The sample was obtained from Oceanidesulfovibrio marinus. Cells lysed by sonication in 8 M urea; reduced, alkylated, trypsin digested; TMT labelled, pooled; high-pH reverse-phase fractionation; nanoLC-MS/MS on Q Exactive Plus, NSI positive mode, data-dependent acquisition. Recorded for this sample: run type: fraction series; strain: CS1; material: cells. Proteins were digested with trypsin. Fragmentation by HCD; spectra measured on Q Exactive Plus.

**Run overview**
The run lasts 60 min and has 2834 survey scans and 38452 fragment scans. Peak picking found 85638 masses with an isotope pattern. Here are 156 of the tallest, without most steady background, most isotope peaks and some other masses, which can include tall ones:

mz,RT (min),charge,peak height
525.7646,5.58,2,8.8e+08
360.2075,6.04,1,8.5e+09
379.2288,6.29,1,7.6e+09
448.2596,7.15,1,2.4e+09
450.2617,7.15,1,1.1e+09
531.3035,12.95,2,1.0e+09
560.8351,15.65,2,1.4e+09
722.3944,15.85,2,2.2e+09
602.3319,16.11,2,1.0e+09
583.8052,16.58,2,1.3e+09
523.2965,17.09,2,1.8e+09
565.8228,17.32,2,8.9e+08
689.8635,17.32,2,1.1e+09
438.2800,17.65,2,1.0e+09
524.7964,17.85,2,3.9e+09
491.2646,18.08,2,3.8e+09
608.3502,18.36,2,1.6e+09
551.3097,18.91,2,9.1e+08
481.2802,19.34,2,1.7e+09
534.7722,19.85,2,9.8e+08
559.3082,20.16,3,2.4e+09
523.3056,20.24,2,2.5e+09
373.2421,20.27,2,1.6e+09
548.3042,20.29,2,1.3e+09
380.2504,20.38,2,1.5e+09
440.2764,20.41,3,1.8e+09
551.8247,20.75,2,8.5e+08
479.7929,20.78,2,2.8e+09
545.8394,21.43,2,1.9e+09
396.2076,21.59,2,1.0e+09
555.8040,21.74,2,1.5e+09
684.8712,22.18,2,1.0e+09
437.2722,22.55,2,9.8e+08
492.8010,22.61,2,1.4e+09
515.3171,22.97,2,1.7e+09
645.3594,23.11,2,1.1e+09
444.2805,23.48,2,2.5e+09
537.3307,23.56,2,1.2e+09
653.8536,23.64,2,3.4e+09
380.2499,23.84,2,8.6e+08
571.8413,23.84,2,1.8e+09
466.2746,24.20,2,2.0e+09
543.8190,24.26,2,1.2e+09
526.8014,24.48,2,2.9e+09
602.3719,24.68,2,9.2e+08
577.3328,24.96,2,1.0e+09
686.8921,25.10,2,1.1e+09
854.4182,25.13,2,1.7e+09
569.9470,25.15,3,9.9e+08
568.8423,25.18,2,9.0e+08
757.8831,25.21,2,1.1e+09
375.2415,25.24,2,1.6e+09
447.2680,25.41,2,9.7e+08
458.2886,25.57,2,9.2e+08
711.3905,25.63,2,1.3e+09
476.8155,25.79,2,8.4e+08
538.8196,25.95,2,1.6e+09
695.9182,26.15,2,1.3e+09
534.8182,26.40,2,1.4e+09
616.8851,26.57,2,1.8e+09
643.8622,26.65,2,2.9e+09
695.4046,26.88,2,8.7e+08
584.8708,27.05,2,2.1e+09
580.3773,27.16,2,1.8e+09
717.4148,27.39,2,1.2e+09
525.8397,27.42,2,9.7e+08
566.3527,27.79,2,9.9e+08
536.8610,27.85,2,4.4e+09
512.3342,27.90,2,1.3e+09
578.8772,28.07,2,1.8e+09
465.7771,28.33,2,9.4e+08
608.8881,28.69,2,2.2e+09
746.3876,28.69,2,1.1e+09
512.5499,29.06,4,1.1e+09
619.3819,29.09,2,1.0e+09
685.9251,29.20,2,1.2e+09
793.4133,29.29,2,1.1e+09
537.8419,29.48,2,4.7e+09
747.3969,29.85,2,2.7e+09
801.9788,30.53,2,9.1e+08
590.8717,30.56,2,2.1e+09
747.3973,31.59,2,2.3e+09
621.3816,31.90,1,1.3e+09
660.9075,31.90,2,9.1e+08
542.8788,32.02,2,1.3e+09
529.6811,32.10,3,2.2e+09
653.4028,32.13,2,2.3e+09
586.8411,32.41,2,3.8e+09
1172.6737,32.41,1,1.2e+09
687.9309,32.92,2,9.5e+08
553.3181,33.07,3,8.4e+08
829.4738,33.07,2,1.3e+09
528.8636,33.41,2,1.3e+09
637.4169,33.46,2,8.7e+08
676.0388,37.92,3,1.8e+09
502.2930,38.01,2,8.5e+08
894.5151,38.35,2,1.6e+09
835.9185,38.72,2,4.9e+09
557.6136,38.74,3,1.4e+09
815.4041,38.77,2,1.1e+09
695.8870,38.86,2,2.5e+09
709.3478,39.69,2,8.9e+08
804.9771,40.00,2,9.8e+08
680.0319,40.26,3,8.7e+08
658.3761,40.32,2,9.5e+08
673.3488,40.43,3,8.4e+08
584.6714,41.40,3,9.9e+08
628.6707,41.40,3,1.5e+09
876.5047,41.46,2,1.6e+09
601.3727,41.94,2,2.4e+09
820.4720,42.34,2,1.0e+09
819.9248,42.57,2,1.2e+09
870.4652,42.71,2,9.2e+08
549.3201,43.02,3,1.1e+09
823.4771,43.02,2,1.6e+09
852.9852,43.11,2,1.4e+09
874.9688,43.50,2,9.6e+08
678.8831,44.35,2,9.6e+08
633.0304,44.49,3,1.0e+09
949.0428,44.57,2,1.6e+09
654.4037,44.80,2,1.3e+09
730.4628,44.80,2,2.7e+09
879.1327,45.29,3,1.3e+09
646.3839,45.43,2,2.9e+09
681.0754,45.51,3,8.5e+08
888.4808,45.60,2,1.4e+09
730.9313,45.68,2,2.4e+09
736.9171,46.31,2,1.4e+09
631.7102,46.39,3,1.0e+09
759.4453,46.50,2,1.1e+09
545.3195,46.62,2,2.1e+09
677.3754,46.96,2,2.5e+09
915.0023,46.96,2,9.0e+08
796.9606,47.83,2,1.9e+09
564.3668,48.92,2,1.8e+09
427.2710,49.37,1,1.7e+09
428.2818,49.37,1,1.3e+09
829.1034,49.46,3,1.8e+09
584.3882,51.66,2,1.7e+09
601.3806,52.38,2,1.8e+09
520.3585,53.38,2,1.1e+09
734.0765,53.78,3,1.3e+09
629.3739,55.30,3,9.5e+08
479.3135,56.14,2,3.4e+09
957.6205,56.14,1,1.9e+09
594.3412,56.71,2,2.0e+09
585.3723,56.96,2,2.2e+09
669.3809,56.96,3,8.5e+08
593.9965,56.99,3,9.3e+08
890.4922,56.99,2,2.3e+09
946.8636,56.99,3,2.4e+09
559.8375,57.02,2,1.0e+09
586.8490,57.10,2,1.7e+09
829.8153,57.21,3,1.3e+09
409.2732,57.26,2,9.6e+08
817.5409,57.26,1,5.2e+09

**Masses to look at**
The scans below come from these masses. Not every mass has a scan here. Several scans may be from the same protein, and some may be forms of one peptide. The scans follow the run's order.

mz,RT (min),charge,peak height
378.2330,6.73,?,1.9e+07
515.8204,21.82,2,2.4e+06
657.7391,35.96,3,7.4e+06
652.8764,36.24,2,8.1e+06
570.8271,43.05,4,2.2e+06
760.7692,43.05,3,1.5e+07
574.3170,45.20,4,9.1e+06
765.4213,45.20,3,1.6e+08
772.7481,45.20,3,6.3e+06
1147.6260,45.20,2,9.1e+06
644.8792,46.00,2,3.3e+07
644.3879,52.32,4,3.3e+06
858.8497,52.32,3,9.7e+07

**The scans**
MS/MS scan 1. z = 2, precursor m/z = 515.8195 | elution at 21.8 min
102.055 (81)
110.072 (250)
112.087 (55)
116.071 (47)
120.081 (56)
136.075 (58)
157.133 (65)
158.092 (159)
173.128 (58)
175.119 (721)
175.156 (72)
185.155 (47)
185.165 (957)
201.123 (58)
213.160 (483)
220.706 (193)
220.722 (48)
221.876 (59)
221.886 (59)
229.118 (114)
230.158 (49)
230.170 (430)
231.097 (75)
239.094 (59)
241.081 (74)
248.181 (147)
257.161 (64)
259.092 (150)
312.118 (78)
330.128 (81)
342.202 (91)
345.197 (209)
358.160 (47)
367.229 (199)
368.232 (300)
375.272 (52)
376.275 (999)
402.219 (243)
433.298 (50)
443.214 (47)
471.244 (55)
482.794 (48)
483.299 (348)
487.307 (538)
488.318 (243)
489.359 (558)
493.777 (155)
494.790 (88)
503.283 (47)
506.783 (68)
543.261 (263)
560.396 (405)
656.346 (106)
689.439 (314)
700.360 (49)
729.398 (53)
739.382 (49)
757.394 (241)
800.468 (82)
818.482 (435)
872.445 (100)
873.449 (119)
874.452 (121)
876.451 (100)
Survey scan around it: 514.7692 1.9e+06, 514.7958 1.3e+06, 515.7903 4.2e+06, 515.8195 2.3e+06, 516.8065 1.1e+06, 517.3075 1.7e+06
First choice: LVEEALK[+229.1629] [0.98]
From: Transketolase (E8L03_20690, A0ABX6NNI3)
Assigned peaks: 102.06 [immonium E] | 185.17 [a2] | 213.16 [b2] | 230.17 [cleaved tag] | 312.12 [EEA-H2O internal] | 330.13 [EEA internal] | 342.20 [b3] | 358.16 [VEE internal] | 376.28 [y1] | 443.21 [EEAL internal] | 471.24 [b4] | 489.36 [y2] | 560.40 [y3] | 689.44 [y4] | 800.47 [y5-H2O] | 818.48 [y5]

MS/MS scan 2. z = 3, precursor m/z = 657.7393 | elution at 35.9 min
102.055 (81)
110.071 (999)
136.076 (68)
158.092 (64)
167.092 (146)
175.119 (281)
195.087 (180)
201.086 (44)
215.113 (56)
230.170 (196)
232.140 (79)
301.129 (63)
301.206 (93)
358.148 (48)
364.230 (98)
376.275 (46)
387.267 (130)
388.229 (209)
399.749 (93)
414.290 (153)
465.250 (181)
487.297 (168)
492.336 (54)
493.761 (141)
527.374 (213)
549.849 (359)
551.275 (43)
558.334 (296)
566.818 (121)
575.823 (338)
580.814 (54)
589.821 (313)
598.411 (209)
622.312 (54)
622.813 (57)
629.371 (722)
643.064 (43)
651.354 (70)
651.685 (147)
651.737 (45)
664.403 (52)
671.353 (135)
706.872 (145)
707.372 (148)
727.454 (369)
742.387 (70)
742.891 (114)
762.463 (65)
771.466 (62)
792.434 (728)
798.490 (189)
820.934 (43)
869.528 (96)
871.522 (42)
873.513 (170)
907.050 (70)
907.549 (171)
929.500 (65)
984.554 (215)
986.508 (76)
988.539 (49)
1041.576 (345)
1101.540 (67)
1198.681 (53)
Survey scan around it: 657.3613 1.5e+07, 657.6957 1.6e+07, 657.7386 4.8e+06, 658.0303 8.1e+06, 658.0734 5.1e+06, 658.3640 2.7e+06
First choice: [+229.1629]-SVK[+229.1629]PIDAGTLTIAAR [0.85] / none of these [0.15]
From: Transketolase (E8L03_20690, A0ABX6NNI3)
Assigned peaks: 158.09 [y1-NH3] | 175.12 [y1] | 230.17 [cleaved tag] | 364.23 [y7-H2O++] | 387.27 [b3++] | 492.34 [b5++] | 549.85 [b6++] | 651.74 [precursor-H2O+++] | 664.40 [b9++] | 762.46 [b11-H2O++] | 771.47 [b11++] | 873.51 [y9] | 988.54 [y10] | 1198.68 [y12]

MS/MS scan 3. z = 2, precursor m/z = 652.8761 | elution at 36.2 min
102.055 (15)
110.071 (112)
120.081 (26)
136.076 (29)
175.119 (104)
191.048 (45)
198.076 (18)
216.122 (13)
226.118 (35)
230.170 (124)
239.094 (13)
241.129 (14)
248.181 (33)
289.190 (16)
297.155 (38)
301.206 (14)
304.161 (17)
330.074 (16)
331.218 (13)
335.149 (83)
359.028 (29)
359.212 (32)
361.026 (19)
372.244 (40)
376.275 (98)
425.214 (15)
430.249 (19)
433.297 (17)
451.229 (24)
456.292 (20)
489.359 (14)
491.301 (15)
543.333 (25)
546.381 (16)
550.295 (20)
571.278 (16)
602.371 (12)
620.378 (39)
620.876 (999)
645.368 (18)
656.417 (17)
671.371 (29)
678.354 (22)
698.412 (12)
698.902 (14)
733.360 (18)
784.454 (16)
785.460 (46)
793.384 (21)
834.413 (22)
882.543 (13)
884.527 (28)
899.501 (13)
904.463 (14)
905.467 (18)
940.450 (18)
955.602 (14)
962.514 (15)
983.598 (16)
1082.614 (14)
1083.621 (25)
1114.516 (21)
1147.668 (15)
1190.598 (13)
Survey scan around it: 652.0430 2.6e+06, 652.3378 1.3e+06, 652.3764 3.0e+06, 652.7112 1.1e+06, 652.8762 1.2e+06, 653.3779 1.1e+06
First choice: [+229.1629]-EAIIEVVM[+15.9949]R [0.90]
From: Transketolase (E8L03_20690, A0ABX6NNI3)
Assigned peaks: 102.06 [immonium E] | 175.12 [y1] | 230.17 [cleaved tag] | 331.22 [a1] | 359.21 [b1] | 430.25 [b2] | 456.29 [y4-CH4SO] | 543.33 [b3] | 620.88 [precursor-CH4SO++] | 656.42 [b4] | 785.46 [b5] | 882.54 [y8-CH4SO] | 884.53 [b6] | 955.60 [a7] | 983.60 [b7]

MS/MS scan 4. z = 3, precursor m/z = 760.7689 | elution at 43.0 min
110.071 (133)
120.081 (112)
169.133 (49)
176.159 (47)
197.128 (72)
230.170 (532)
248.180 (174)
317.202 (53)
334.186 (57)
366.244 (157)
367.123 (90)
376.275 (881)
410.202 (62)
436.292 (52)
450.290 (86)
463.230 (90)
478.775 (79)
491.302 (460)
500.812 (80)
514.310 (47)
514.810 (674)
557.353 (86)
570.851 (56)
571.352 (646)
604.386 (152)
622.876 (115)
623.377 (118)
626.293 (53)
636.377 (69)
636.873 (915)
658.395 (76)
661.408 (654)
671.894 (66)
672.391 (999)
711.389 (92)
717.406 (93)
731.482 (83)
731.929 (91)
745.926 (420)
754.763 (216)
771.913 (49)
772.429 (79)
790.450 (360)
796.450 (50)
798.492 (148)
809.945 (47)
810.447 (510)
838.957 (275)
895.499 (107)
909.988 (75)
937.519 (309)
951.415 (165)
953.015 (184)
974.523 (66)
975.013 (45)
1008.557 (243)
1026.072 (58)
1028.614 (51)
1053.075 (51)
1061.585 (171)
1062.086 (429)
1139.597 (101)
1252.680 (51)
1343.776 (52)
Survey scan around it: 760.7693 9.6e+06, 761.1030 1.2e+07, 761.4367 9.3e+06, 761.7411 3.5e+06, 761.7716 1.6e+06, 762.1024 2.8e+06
First choice: [+229.1629]-SGK[+229.1629]PAELMAFEGIDK[+229.1629] [0.99]
From: Transketolase (E8L03_20690, A0ABX6NNI3)
Assigned peaks: 120.08 [immonium F] | 230.17 [cleaved tag] | 317.20 [b1] | 366.24 [b3++] | 376.28 [y1] | 450.29 [b5++] | 491.30 [y2] | 514.81 [b6++] | 571.35 [b7++] | 604.39 [y3] | 636.87 [b8++] | 661.41 [y4] | 672.39 [b9++] | 731.48 [b3] | 745.93 [b10++] | 754.76 [precursor-H2O+++] | 790.45 [y5] | 810.45 [b11++] | 838.96 [b12++] | 895.50 [b13++] | 937.52 [y6] | 953.02 [b14++] | 1008.56 [y7] | 1028.61 [b6] | 1139.60 [y8] | 1252.68 [y9] | 1343.78 [b9]

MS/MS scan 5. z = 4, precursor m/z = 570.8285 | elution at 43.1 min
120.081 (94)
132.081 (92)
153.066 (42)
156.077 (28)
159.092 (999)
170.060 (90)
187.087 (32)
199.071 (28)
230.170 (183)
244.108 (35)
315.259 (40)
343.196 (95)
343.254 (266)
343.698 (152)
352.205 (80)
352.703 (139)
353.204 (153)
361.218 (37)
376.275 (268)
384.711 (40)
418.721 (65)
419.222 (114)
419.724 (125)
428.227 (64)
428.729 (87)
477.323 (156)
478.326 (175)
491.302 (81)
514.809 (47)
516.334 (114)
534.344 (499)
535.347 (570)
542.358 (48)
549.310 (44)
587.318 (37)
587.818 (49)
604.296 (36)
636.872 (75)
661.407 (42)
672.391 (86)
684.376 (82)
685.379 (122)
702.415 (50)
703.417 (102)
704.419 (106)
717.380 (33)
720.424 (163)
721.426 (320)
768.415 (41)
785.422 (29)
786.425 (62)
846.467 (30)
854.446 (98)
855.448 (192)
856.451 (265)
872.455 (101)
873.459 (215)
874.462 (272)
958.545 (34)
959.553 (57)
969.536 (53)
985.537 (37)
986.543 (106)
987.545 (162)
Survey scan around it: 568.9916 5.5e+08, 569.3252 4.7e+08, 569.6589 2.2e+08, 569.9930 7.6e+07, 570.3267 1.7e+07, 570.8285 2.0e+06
The same neutral mass as scan 4, at another charge and at about the same time. Shared peaks include that scan's b6++, b8++, b9++, y1, y2 and y4.
First choice: [+229.1629]-SGK[+229.1629]PAELMAFEGIDK[+229.1629] [0.90]
From: Transketolase (E8L03_20690, A0ABX6NNI3)
Assigned peaks: 120.08 [immonium F] | 230.17 [cleaved tag] | 376.28 [y1] | 491.30 [y2] | 514.81 [b6++] | 636.87 [b8++] | 661.41 [y4] | 672.39 [b9++]

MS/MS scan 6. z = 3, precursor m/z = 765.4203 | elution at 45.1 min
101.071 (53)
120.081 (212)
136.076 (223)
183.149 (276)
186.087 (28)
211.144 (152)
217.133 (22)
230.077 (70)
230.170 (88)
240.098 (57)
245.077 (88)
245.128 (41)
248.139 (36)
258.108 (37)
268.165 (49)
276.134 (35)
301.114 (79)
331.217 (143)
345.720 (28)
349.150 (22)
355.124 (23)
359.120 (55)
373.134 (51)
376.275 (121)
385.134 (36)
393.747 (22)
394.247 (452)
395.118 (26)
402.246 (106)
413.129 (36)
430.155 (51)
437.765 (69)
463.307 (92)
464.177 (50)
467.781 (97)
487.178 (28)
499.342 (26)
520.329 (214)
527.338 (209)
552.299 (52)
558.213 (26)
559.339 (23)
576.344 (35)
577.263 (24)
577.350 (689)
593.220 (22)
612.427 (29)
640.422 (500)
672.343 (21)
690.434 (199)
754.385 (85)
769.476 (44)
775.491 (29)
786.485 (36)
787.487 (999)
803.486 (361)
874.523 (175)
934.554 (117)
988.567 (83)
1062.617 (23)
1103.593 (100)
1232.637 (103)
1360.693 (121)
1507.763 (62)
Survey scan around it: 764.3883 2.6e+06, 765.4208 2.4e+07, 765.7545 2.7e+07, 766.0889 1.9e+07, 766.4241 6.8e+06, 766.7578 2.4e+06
First choice: [+229.1629]-TPVLYANDEQFPLGGSK[+229.1629] [0.99]
From: Transketolase (E8L03_20690, A0ABX6NNI3)
Assigned peaks: 101.07 [immonium Q] | 120.08 [immonium F] | 136.08 [immonium Y] | 183.15 [PL-CO internal] | 186.09 [AN internal] | 211.14 [PL internal] | 217.13 [FP-CO internal] | 230.08 [ND internal] | 230.17 [cleaved tag] | 240.10 [EQ-H2O internal] | 245.08 [DE internal] | 245.13 [FP internal] | 248.14 [QF-CO internal] | 258.11 [EQ internal] | 268.17 [PLG internal] | 276.13 [QF internal] | 301.11 [AND internal] | 331.22 [b1] | 345.72 [y5++] | 349.15 [YAN internal] | 355.12 [DEQ-H2O internal] | 359.12 [NDE internal] | 373.13 [DEQ internal] | 376.28 [y1] | 394.25 [y6++] | 430.16 [ANDE internal] | 463.31 [y2] | 464.18 [YAND internal] | 467.78 [y7++] | 487.18 [NDEQ internal] | 499.34 [a3] | 520.33 [y3] | 527.34 [b3] | 559.34 [y4-H2O] | 577.35 [y4] | 612.43 [a4] | 640.42 [b4] | 690.43 [y5] | 769.48 [y6-H2O] | 775.49 [a5] | 787.49 [y6] | 803.49 [b5] | 874.52 [b6] | 934.55 [y7] | 988.57 [b7] | 1062.62 [y8] | 1103.59 [b8] | 1232.64 [b9] | 1360.69 [b10] | 1507.76 [b11]

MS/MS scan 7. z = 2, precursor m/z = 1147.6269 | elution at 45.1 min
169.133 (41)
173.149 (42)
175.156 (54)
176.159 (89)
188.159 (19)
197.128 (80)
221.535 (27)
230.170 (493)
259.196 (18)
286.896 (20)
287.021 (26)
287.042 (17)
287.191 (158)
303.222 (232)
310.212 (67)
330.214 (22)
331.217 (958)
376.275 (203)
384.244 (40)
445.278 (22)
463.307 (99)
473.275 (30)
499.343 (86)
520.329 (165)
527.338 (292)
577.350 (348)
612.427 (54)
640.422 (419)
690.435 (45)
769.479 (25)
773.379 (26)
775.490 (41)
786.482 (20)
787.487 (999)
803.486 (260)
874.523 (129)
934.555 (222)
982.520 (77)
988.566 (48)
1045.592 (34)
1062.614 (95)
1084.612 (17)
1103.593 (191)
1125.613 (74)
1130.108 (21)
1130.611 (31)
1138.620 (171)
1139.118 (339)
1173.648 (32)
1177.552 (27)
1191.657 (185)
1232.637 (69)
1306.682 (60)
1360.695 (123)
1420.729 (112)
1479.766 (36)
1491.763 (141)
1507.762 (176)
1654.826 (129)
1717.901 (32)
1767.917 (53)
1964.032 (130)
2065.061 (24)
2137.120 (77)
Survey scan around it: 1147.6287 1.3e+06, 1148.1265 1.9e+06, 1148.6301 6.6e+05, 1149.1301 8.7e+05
The same neutral mass as scan 6, in a different charge state and at about the same time. Shared peaks include scan 6's y1, y2, y3, y4, y5, y6, y7 and y8.
First choice: [+229.1629]-TPVLYANDEQFPLGGSK[+229.1629] [0.99]
From: Transketolase (E8L03_20690, A0ABX6NNI3)
Assigned peaks: 169.13 [PV-CO internal] | 197.13 [PV internal] | 230.17 [cleaved tag] | 303.22 [a1] | 310.21 [PVL internal] | 331.22 [b1] | 376.28 [y1] | 463.31 [y2] | 473.28 [PVLY internal] | 499.34 [a3] | 520.33 [y3] | 527.34 [b3] | 577.35 [y4] | 612.43 [a4] | 640.42 [b4] | 690.44 [y5] | 769.48 [y6-H2O] | 775.49 [a5] | 787.49 [y6] | 803.49 [b5] | 874.52 [b6] | 934.56 [y7] | 982.52 [y16++] | 988.57 [b7] | 1045.59 [y8-NH3] | 1062.61 [y8] | 1103.59 [b8] | 1138.62 [precursor-H2O++] | 1139.12 [precursor-NH3++] | 1173.65 [y9-H2O] | 1191.66 [y9] | 1232.64 [b9] | 1306.68 [y10] | 1360.70 [b10] | 1420.73 [y11] | 1479.77 [a11] | 1491.76 [y12] | 1507.76 [b11] | 1654.83 [y13] | 1717.90 [b13] | 1767.92 [y14] | 1964.03 [y16]

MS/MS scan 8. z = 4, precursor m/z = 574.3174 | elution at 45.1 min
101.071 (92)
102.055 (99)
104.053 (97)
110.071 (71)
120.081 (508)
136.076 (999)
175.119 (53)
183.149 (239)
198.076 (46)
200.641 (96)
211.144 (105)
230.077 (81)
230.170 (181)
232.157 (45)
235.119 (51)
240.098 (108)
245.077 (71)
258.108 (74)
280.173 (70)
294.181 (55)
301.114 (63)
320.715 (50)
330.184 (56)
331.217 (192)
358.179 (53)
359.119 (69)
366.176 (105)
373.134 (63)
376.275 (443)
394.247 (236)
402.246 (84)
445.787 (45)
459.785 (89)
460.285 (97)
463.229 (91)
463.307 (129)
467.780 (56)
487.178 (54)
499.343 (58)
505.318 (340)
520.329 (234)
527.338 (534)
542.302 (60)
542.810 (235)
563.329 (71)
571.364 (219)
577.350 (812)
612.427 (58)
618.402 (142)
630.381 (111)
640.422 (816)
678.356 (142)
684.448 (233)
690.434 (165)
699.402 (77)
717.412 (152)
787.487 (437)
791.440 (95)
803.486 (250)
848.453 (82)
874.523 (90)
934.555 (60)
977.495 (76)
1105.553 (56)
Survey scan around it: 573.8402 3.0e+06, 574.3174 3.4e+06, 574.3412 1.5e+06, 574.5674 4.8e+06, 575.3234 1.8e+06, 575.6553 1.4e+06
The same neutral mass as scan 7, at another charge and at about the same time. Recurring here: that scan's b6, y1, y2, y3, y4, y5, y6 and y7.
First choice: [+229.1629]-TPVLYANDEQFPLGGSK[+229.1629] [0.99]
From: Transketolase (E8L03_20690, A0ABX6NNI3)
Assigned peaks: 101.07 [immonium Q] | 102.06 [immonium E] | 120.08 [immonium F] | 136.08 [immonium Y] | 183.15 [PL-CO internal] | 211.14 [PL internal] | 230.08 [ND internal] | 230.17 [cleaved tag] | 232.16 [y2++] | 240.10 [EQ-H2O internal] | 245.08 [DE internal] | 258.11 [EQ internal] | 280.17 [y4-H2O++] | 301.11 [AND internal] | 331.22 [b1] | 359.12 [NDE internal] | 373.13 [DEQ internal] | 376.28 [y1] | 394.25 [y6++] | 463.31 [y2] | 467.78 [y7++] | 487.18 [NDEQ internal] | 499.34 [a3] | 520.33 [y3] | 527.34 [b3] | 577.35 [y4] | 612.43 [a4] | 640.42 [b4] | 690.43 [y5] | 787.49 [y6] | 803.49 [b5] | 874.52 [b6] | 934.56 [y7]

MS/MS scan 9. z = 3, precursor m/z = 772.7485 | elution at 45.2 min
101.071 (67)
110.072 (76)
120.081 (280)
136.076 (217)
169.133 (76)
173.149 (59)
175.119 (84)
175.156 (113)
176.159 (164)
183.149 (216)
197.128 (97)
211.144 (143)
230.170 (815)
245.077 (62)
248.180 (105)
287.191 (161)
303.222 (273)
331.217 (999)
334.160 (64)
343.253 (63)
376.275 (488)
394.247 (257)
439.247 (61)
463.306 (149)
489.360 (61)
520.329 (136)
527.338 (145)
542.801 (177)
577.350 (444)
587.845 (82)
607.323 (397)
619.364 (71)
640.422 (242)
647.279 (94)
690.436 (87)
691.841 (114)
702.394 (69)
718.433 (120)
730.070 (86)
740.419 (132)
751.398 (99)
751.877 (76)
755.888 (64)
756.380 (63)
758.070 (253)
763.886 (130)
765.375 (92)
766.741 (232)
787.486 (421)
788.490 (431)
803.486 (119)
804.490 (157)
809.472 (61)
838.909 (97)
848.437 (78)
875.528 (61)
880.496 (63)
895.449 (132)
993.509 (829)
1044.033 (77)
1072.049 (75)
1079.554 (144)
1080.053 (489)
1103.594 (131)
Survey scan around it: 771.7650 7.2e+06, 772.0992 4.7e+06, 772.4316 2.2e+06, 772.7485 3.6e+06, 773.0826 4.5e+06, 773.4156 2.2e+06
Relative to scan 8, the neutral mass is about 21.98 Da heavier. Recurring here: scan 8's b5, y1, y2, y3, y4, y5, y6 and y6++.
First choice: [+229.1629]-TPVLYANDEQFPLGGSK[+229.1629], carrying a sodium ion in place of a proton (+21.982 Da) at an undetermined site [0.90]
From: Transketolase (E8L03_20690, A0ABX6NNI3)
Assigned peaks: 101.07 [immonium Q] | 120.08 [immonium F] | 136.08 [immonium Y] | 169.13 [PV-CO internal] | 183.15 [PL-CO internal] | 197.13 [PV internal] | 211.14 [PL internal] | 230.17 [cleaved tag] | 303.22 [a1] | 331.22 [b1] | 376.28 [y1] | 394.25 [y6++] | 463.31 [y2] | 520.33 [y3] | 527.34 [b3] | 577.35 [y4] | 607.32 [y9++] | 640.42 [b4] | 690.44 [y5] | 766.74 [precursor-H2O+++] | 787.49 [y6] | 788.49 [y6 13C] | 803.49 [b5] | 838.91 [y13++] | 895.45 [y14++] | 993.51 [y16++] | 1103.59 [b8]

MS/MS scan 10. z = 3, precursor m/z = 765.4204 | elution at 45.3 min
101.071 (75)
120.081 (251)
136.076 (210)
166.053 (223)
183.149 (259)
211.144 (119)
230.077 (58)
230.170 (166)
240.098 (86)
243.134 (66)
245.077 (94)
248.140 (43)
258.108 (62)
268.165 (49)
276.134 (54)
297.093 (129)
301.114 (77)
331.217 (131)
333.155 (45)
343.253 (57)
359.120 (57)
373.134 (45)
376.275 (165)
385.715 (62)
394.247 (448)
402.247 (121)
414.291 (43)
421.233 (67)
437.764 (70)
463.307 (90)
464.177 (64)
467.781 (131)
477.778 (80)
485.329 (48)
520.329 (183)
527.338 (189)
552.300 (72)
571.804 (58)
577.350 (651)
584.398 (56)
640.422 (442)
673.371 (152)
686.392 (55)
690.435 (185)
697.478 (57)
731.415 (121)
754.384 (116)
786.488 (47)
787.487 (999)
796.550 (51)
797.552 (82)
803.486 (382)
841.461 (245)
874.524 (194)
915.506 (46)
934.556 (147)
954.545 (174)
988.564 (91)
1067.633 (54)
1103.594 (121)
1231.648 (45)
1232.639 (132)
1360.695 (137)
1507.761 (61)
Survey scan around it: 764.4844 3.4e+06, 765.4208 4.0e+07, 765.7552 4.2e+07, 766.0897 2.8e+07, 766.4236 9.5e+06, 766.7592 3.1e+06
Same neutral mass as scan 7, in a different charge state and at about the same time. The peaks in common include that scan's b11, y1, y2, y3, y4, y5, y6 and y7.
First choice: [+229.1629]-TPVLYANDEQFPLGGSK[+229.1629] [0.99]
From: Transketolase (E8L03_20690, A0ABX6NNI3)
Assigned peaks: 101.07 [immonium Q] | 120.08 [immonium F] | 136.08 [immonium Y] | 183.15 [PL-CO internal] | 211.14 [PL internal] | 230.08 [ND internal] | 230.17 [cleaved tag] | 240.10 [EQ-H2O internal] | 245.08 [DE internal] | 248.14 [QF-CO internal] | 258.11 [EQ internal] | 268.17 [PLG internal] | 276.13 [QF internal] | 301.11 [AND internal] | 331.22 [b1] | 359.12 [NDE internal] | 373.13 [DEQ internal] | 376.28 [y1] | 394.25 [y6++] | 463.31 [y2] | 464.18 [YAND internal] | 467.78 [y7++] | 520.33 [y3] | 527.34 [b3] | 577.35 [y4] | 640.42 [b4] | 690.44 [y5] | 787.49 [y6] | 803.49 [b5] | 874.52 [b6] | 934.56 [y7] | 988.56 [b7] | 1103.59 [b8] | 1232.64 [b9] | 1360.70 [b10] | 1507.76 [b11]
Apparently also in the isolation window: [+229.1629]-LAAVLVPEEK[+229.1629]/2 at m/z 763.98, with 414.29 [b2] | 485.33 [b3] | 584.40 [b4] | 697.48 [b5] | 731.42 [y4] | 796.55 [b6]

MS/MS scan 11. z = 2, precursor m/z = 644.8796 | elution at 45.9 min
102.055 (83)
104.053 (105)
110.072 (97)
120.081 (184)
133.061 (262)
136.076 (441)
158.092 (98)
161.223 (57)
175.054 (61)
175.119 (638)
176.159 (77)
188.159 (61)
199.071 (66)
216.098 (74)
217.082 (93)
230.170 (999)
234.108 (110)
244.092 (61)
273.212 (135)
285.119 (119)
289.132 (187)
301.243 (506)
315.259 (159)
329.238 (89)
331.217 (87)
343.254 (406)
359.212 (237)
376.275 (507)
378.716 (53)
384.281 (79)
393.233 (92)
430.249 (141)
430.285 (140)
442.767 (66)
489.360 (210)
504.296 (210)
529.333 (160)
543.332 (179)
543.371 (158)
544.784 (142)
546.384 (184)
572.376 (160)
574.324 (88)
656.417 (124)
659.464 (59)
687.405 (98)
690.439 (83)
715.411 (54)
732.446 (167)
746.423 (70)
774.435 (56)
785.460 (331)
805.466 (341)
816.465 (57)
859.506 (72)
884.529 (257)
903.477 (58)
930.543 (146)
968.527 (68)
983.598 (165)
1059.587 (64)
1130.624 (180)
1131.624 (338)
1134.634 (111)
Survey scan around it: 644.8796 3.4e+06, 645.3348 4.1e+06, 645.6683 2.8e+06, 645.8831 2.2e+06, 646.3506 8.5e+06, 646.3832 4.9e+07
Compared with scan 3, the neutral mass is about 15.99 Da lighter. Shared peaks include scan 3's b1, b2, b3, b4, b5, b6, b7 and y1.
First choice: [+229.1629]-EAIIEVVMR [0.99]
From: Transketolase (E8L03_20690, A0ABX6NNI3)
Assigned peaks: 102.06 [immonium E] | 104.05 [immonium M] | 158.09 [y1-NH3] | 175.12 [y1] | 230.17 [cleaved tag] | 289.13 [y2-NH3] | 331.22 [a1] | 359.21 [b1] | 430.25 [b2] | 504.30 [y4] | 543.33 [b3] | 656.42 [b4] | 746.42 [y6] | 785.46 [b5] | 859.51 [y7] | 884.53 [b6] | 930.54 [y8] | 983.60 [b7]
Apparently also in the isolation window: [+229.1629]-MVNISENAINELK[+229.1629]/3 at m/z 645.03, with 376.28 [y1] | 489.36 [y2] | 574.32 [b3] | 687.41 [b4] | 732.45 [y4] | 774.44 [b5] | 903.48 [b6]

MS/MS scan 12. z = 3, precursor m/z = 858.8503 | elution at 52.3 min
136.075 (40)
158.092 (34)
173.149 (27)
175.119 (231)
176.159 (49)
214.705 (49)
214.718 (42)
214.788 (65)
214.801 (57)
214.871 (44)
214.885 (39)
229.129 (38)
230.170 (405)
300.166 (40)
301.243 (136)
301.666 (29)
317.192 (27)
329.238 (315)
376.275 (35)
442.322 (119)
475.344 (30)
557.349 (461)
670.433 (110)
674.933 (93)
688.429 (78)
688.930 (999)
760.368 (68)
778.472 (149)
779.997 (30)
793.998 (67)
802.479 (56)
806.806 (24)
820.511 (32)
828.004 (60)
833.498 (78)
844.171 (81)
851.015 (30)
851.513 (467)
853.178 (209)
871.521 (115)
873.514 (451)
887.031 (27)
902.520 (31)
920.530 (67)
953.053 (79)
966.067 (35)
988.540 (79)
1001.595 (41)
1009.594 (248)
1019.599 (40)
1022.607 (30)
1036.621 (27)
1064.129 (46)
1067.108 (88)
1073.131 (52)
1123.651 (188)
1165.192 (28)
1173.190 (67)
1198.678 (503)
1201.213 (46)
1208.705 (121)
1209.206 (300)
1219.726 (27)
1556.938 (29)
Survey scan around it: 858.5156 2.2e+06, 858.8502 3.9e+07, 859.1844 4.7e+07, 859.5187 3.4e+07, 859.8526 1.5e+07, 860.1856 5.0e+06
Against scan 2, the neutral mass is about 603.33 Da heavier. Recurring here: scan 2's y1, y9, y10 and y12. Shifted by that mass, divided by the ion's charge: that scan's b3++ to 688.93 (b8++ here), b5++ to 794.00 (b10++ here), b6++ to 851.51 (b11++ here), b9++ to 966.07 (b14++ here), b11++ to 1073.13 (b16++ here).
First choice: [+229.1629]-VIDLYSVK[+229.1629]PIDAGTLTIAAR [0.99]
From: Transketolase (E8L03_20690, A0ABX6NNI3)
Assigned peaks: 136.08 [immonium Y] | 158.09 [y1-NH3] | 175.12 [y1] | 229.13 [y2-NH3] | 230.17 [cleaved tag] | 300.17 [y3-NH3] | 301.24 [a1] | 317.19 [y3] | 329.24 [b1] | 442.32 [b2] | 557.35 [b3] | 670.43 [b4] | 688.93 [b8++] | 778.47 [y13++] | 794.00 [b10++] | 802.48 [y8] | 828.00 [y14++] | 833.50 [b5] | 851.51 [b11++] | 853.18 [precursor-NH3+++] | 871.52 [y15++] | 873.51 [y9] | 887.03 [b12++] | 902.52 [b6-H2O] | 920.53 [b6] | 953.05 [y16++] | 966.07 [b14++] | 988.54 [y10] | 1009.59 [y17++] | 1019.60 [b7] | 1022.61 [b15++] | 1064.13 [b16-H2O++] | 1067.11 [y18++] | 1073.13 [b16++] | 1123.65 [y19++] | 1165.19 [b18++] | 1198.68 [y12]

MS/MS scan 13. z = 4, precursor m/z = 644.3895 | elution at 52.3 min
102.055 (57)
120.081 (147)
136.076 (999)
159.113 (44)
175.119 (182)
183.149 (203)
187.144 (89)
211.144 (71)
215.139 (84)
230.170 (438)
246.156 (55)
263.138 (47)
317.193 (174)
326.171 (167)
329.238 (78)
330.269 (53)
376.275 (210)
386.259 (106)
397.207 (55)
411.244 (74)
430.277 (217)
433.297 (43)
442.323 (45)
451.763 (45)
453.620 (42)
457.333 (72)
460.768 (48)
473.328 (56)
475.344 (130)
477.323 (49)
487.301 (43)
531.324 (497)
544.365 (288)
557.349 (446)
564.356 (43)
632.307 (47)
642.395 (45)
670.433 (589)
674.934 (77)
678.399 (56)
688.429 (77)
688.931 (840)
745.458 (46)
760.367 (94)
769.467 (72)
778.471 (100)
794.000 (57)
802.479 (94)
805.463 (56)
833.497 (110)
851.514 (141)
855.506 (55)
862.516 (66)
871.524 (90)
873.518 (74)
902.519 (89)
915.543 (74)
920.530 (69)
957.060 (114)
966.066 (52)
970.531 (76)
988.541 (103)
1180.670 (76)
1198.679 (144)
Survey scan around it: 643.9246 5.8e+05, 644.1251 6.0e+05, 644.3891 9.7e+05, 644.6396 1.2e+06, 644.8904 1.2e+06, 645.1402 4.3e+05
The same neutral mass as scan 12, in a different charge state and at about the same time. Shared peaks include that scan's y1, y3, y8, y9, y10, y12, y13++ and y15++.
First choice: [+229.1629]-VIDLYSVK[+229.1629]PIDAGTLTIAAR [0.99]
From: Transketolase (E8L03_20690, A0ABX6NNI3)
Assigned peaks: 136.08 [immonium Y] | 175.12 [y1] | 183.15 [PI-CO internal] | 187.14 [TL-CO internal] | 211.14 [PI internal] | 215.14 [TL internal] | 230.17 [cleaved tag] | 246.16 [y2] | 317.19 [y3] | 326.17 [PID internal] | 329.24 [b1] | 397.21 [PIDA internal] | 430.28 [y4] | 442.32 [b2] | 457.33 [VK[+229.1629] internal] | 531.32 [y5] | 544.37 [SVK[+229.1629] internal] | 557.35 [b3] | 670.43 [b4] | 688.93 [b8++] | 745.46 [y7] | 769.47 [y13-H2O++] | 778.47 [y13++] | 794.00 [b10++] | 802.48 [y8] | 833.50 [b5] | 851.51 [b11++] | 855.51 [y9-H2O] | 862.52 [y15-H2O++] | 871.52 [y15++] | 873.52 [y9] | 902.52 [b6-H2O] | 915.54 [b13++] | 920.53 [b6] | 957.06 [b14-H2O++] | 966.07 [b14++] | 970.53 [y10-H2O] | 988.54 [y10] | 1180.67 [y12-H2O] | 1198.68 [y12]
Apparently also in the isolation window: [+229.1629]-DASEQVSATYEEQVAELEESLNSTK[+229.1629]/5 at m/z 643.92, with 376.28 [y1] | 477.32 [y2] | 564.36 [y3] | 632.31 [b4] | 678.40 [y4] | 760.37 [b5]

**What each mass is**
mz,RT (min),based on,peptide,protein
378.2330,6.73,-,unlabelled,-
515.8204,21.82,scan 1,LVEEALK[+229.1629],Transketolase (A0ABX6NNI3)
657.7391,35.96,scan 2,[+229.1629]-SVK[+229.1629]PIDAGTLTIAAR,Transketolase (A0ABX6NNI3)
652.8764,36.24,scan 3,[+229.1629]-EAIIEVVM[+15.9949]R,Transketolase (A0ABX6NNI3)
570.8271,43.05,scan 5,[+229.1629]-SGK[+229.1629]PAELMAFEGIDK[+229.1629],Transketolase (A0ABX6NNI3)
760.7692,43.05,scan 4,[+229.1629]-SGK[+229.1629]PAELMAFEGIDK[+229.1629],Transketolase (A0ABX6NNI3)
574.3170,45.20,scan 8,[+229.1629]-TPVLYANDEQFPLGGSK[+229.1629],Transketolase (A0ABX6NNI3)
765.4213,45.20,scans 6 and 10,[+229.1629]-TPVLYANDEQFPLGGSK[+229.1629],Transketolase (A0ABX6NNI3)
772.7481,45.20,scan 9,"[+229.1629]-TPVLYANDEQFPLGGSK[+229.1629] plus a sodium ion in place of a proton (+21.982 Da), site not determined",Transketolase (A0ABX6NNI3)
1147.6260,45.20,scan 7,[+229.1629]-TPVLYANDEQFPLGGSK[+229.1629],Transketolase (A0ABX6NNI3)
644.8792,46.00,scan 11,[+229.1629]-EAIIEVVMR,Transketolase (A0ABX6NNI3)
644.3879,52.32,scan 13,[+229.1629]-VIDLYSVK[+229.1629]PIDAGTLTIAAR,Transketolase (A0ABX6NNI3)
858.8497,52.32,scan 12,[+229.1629]-VIDLYSVK[+229.1629]PIDAGTLTIAAR,Transketolase (A0ABX6NNI3)

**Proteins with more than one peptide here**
- Scans 1, 2, 3, 4, 5, 6, 7, 8, 9, 10, 11, 12 and 13: 6 peptides of Transketolase (E8L03_20690, A0ABX6NNI3). These scans cover residues 456-462, 476-492, 530-549 and 592-615 of its 618 residues.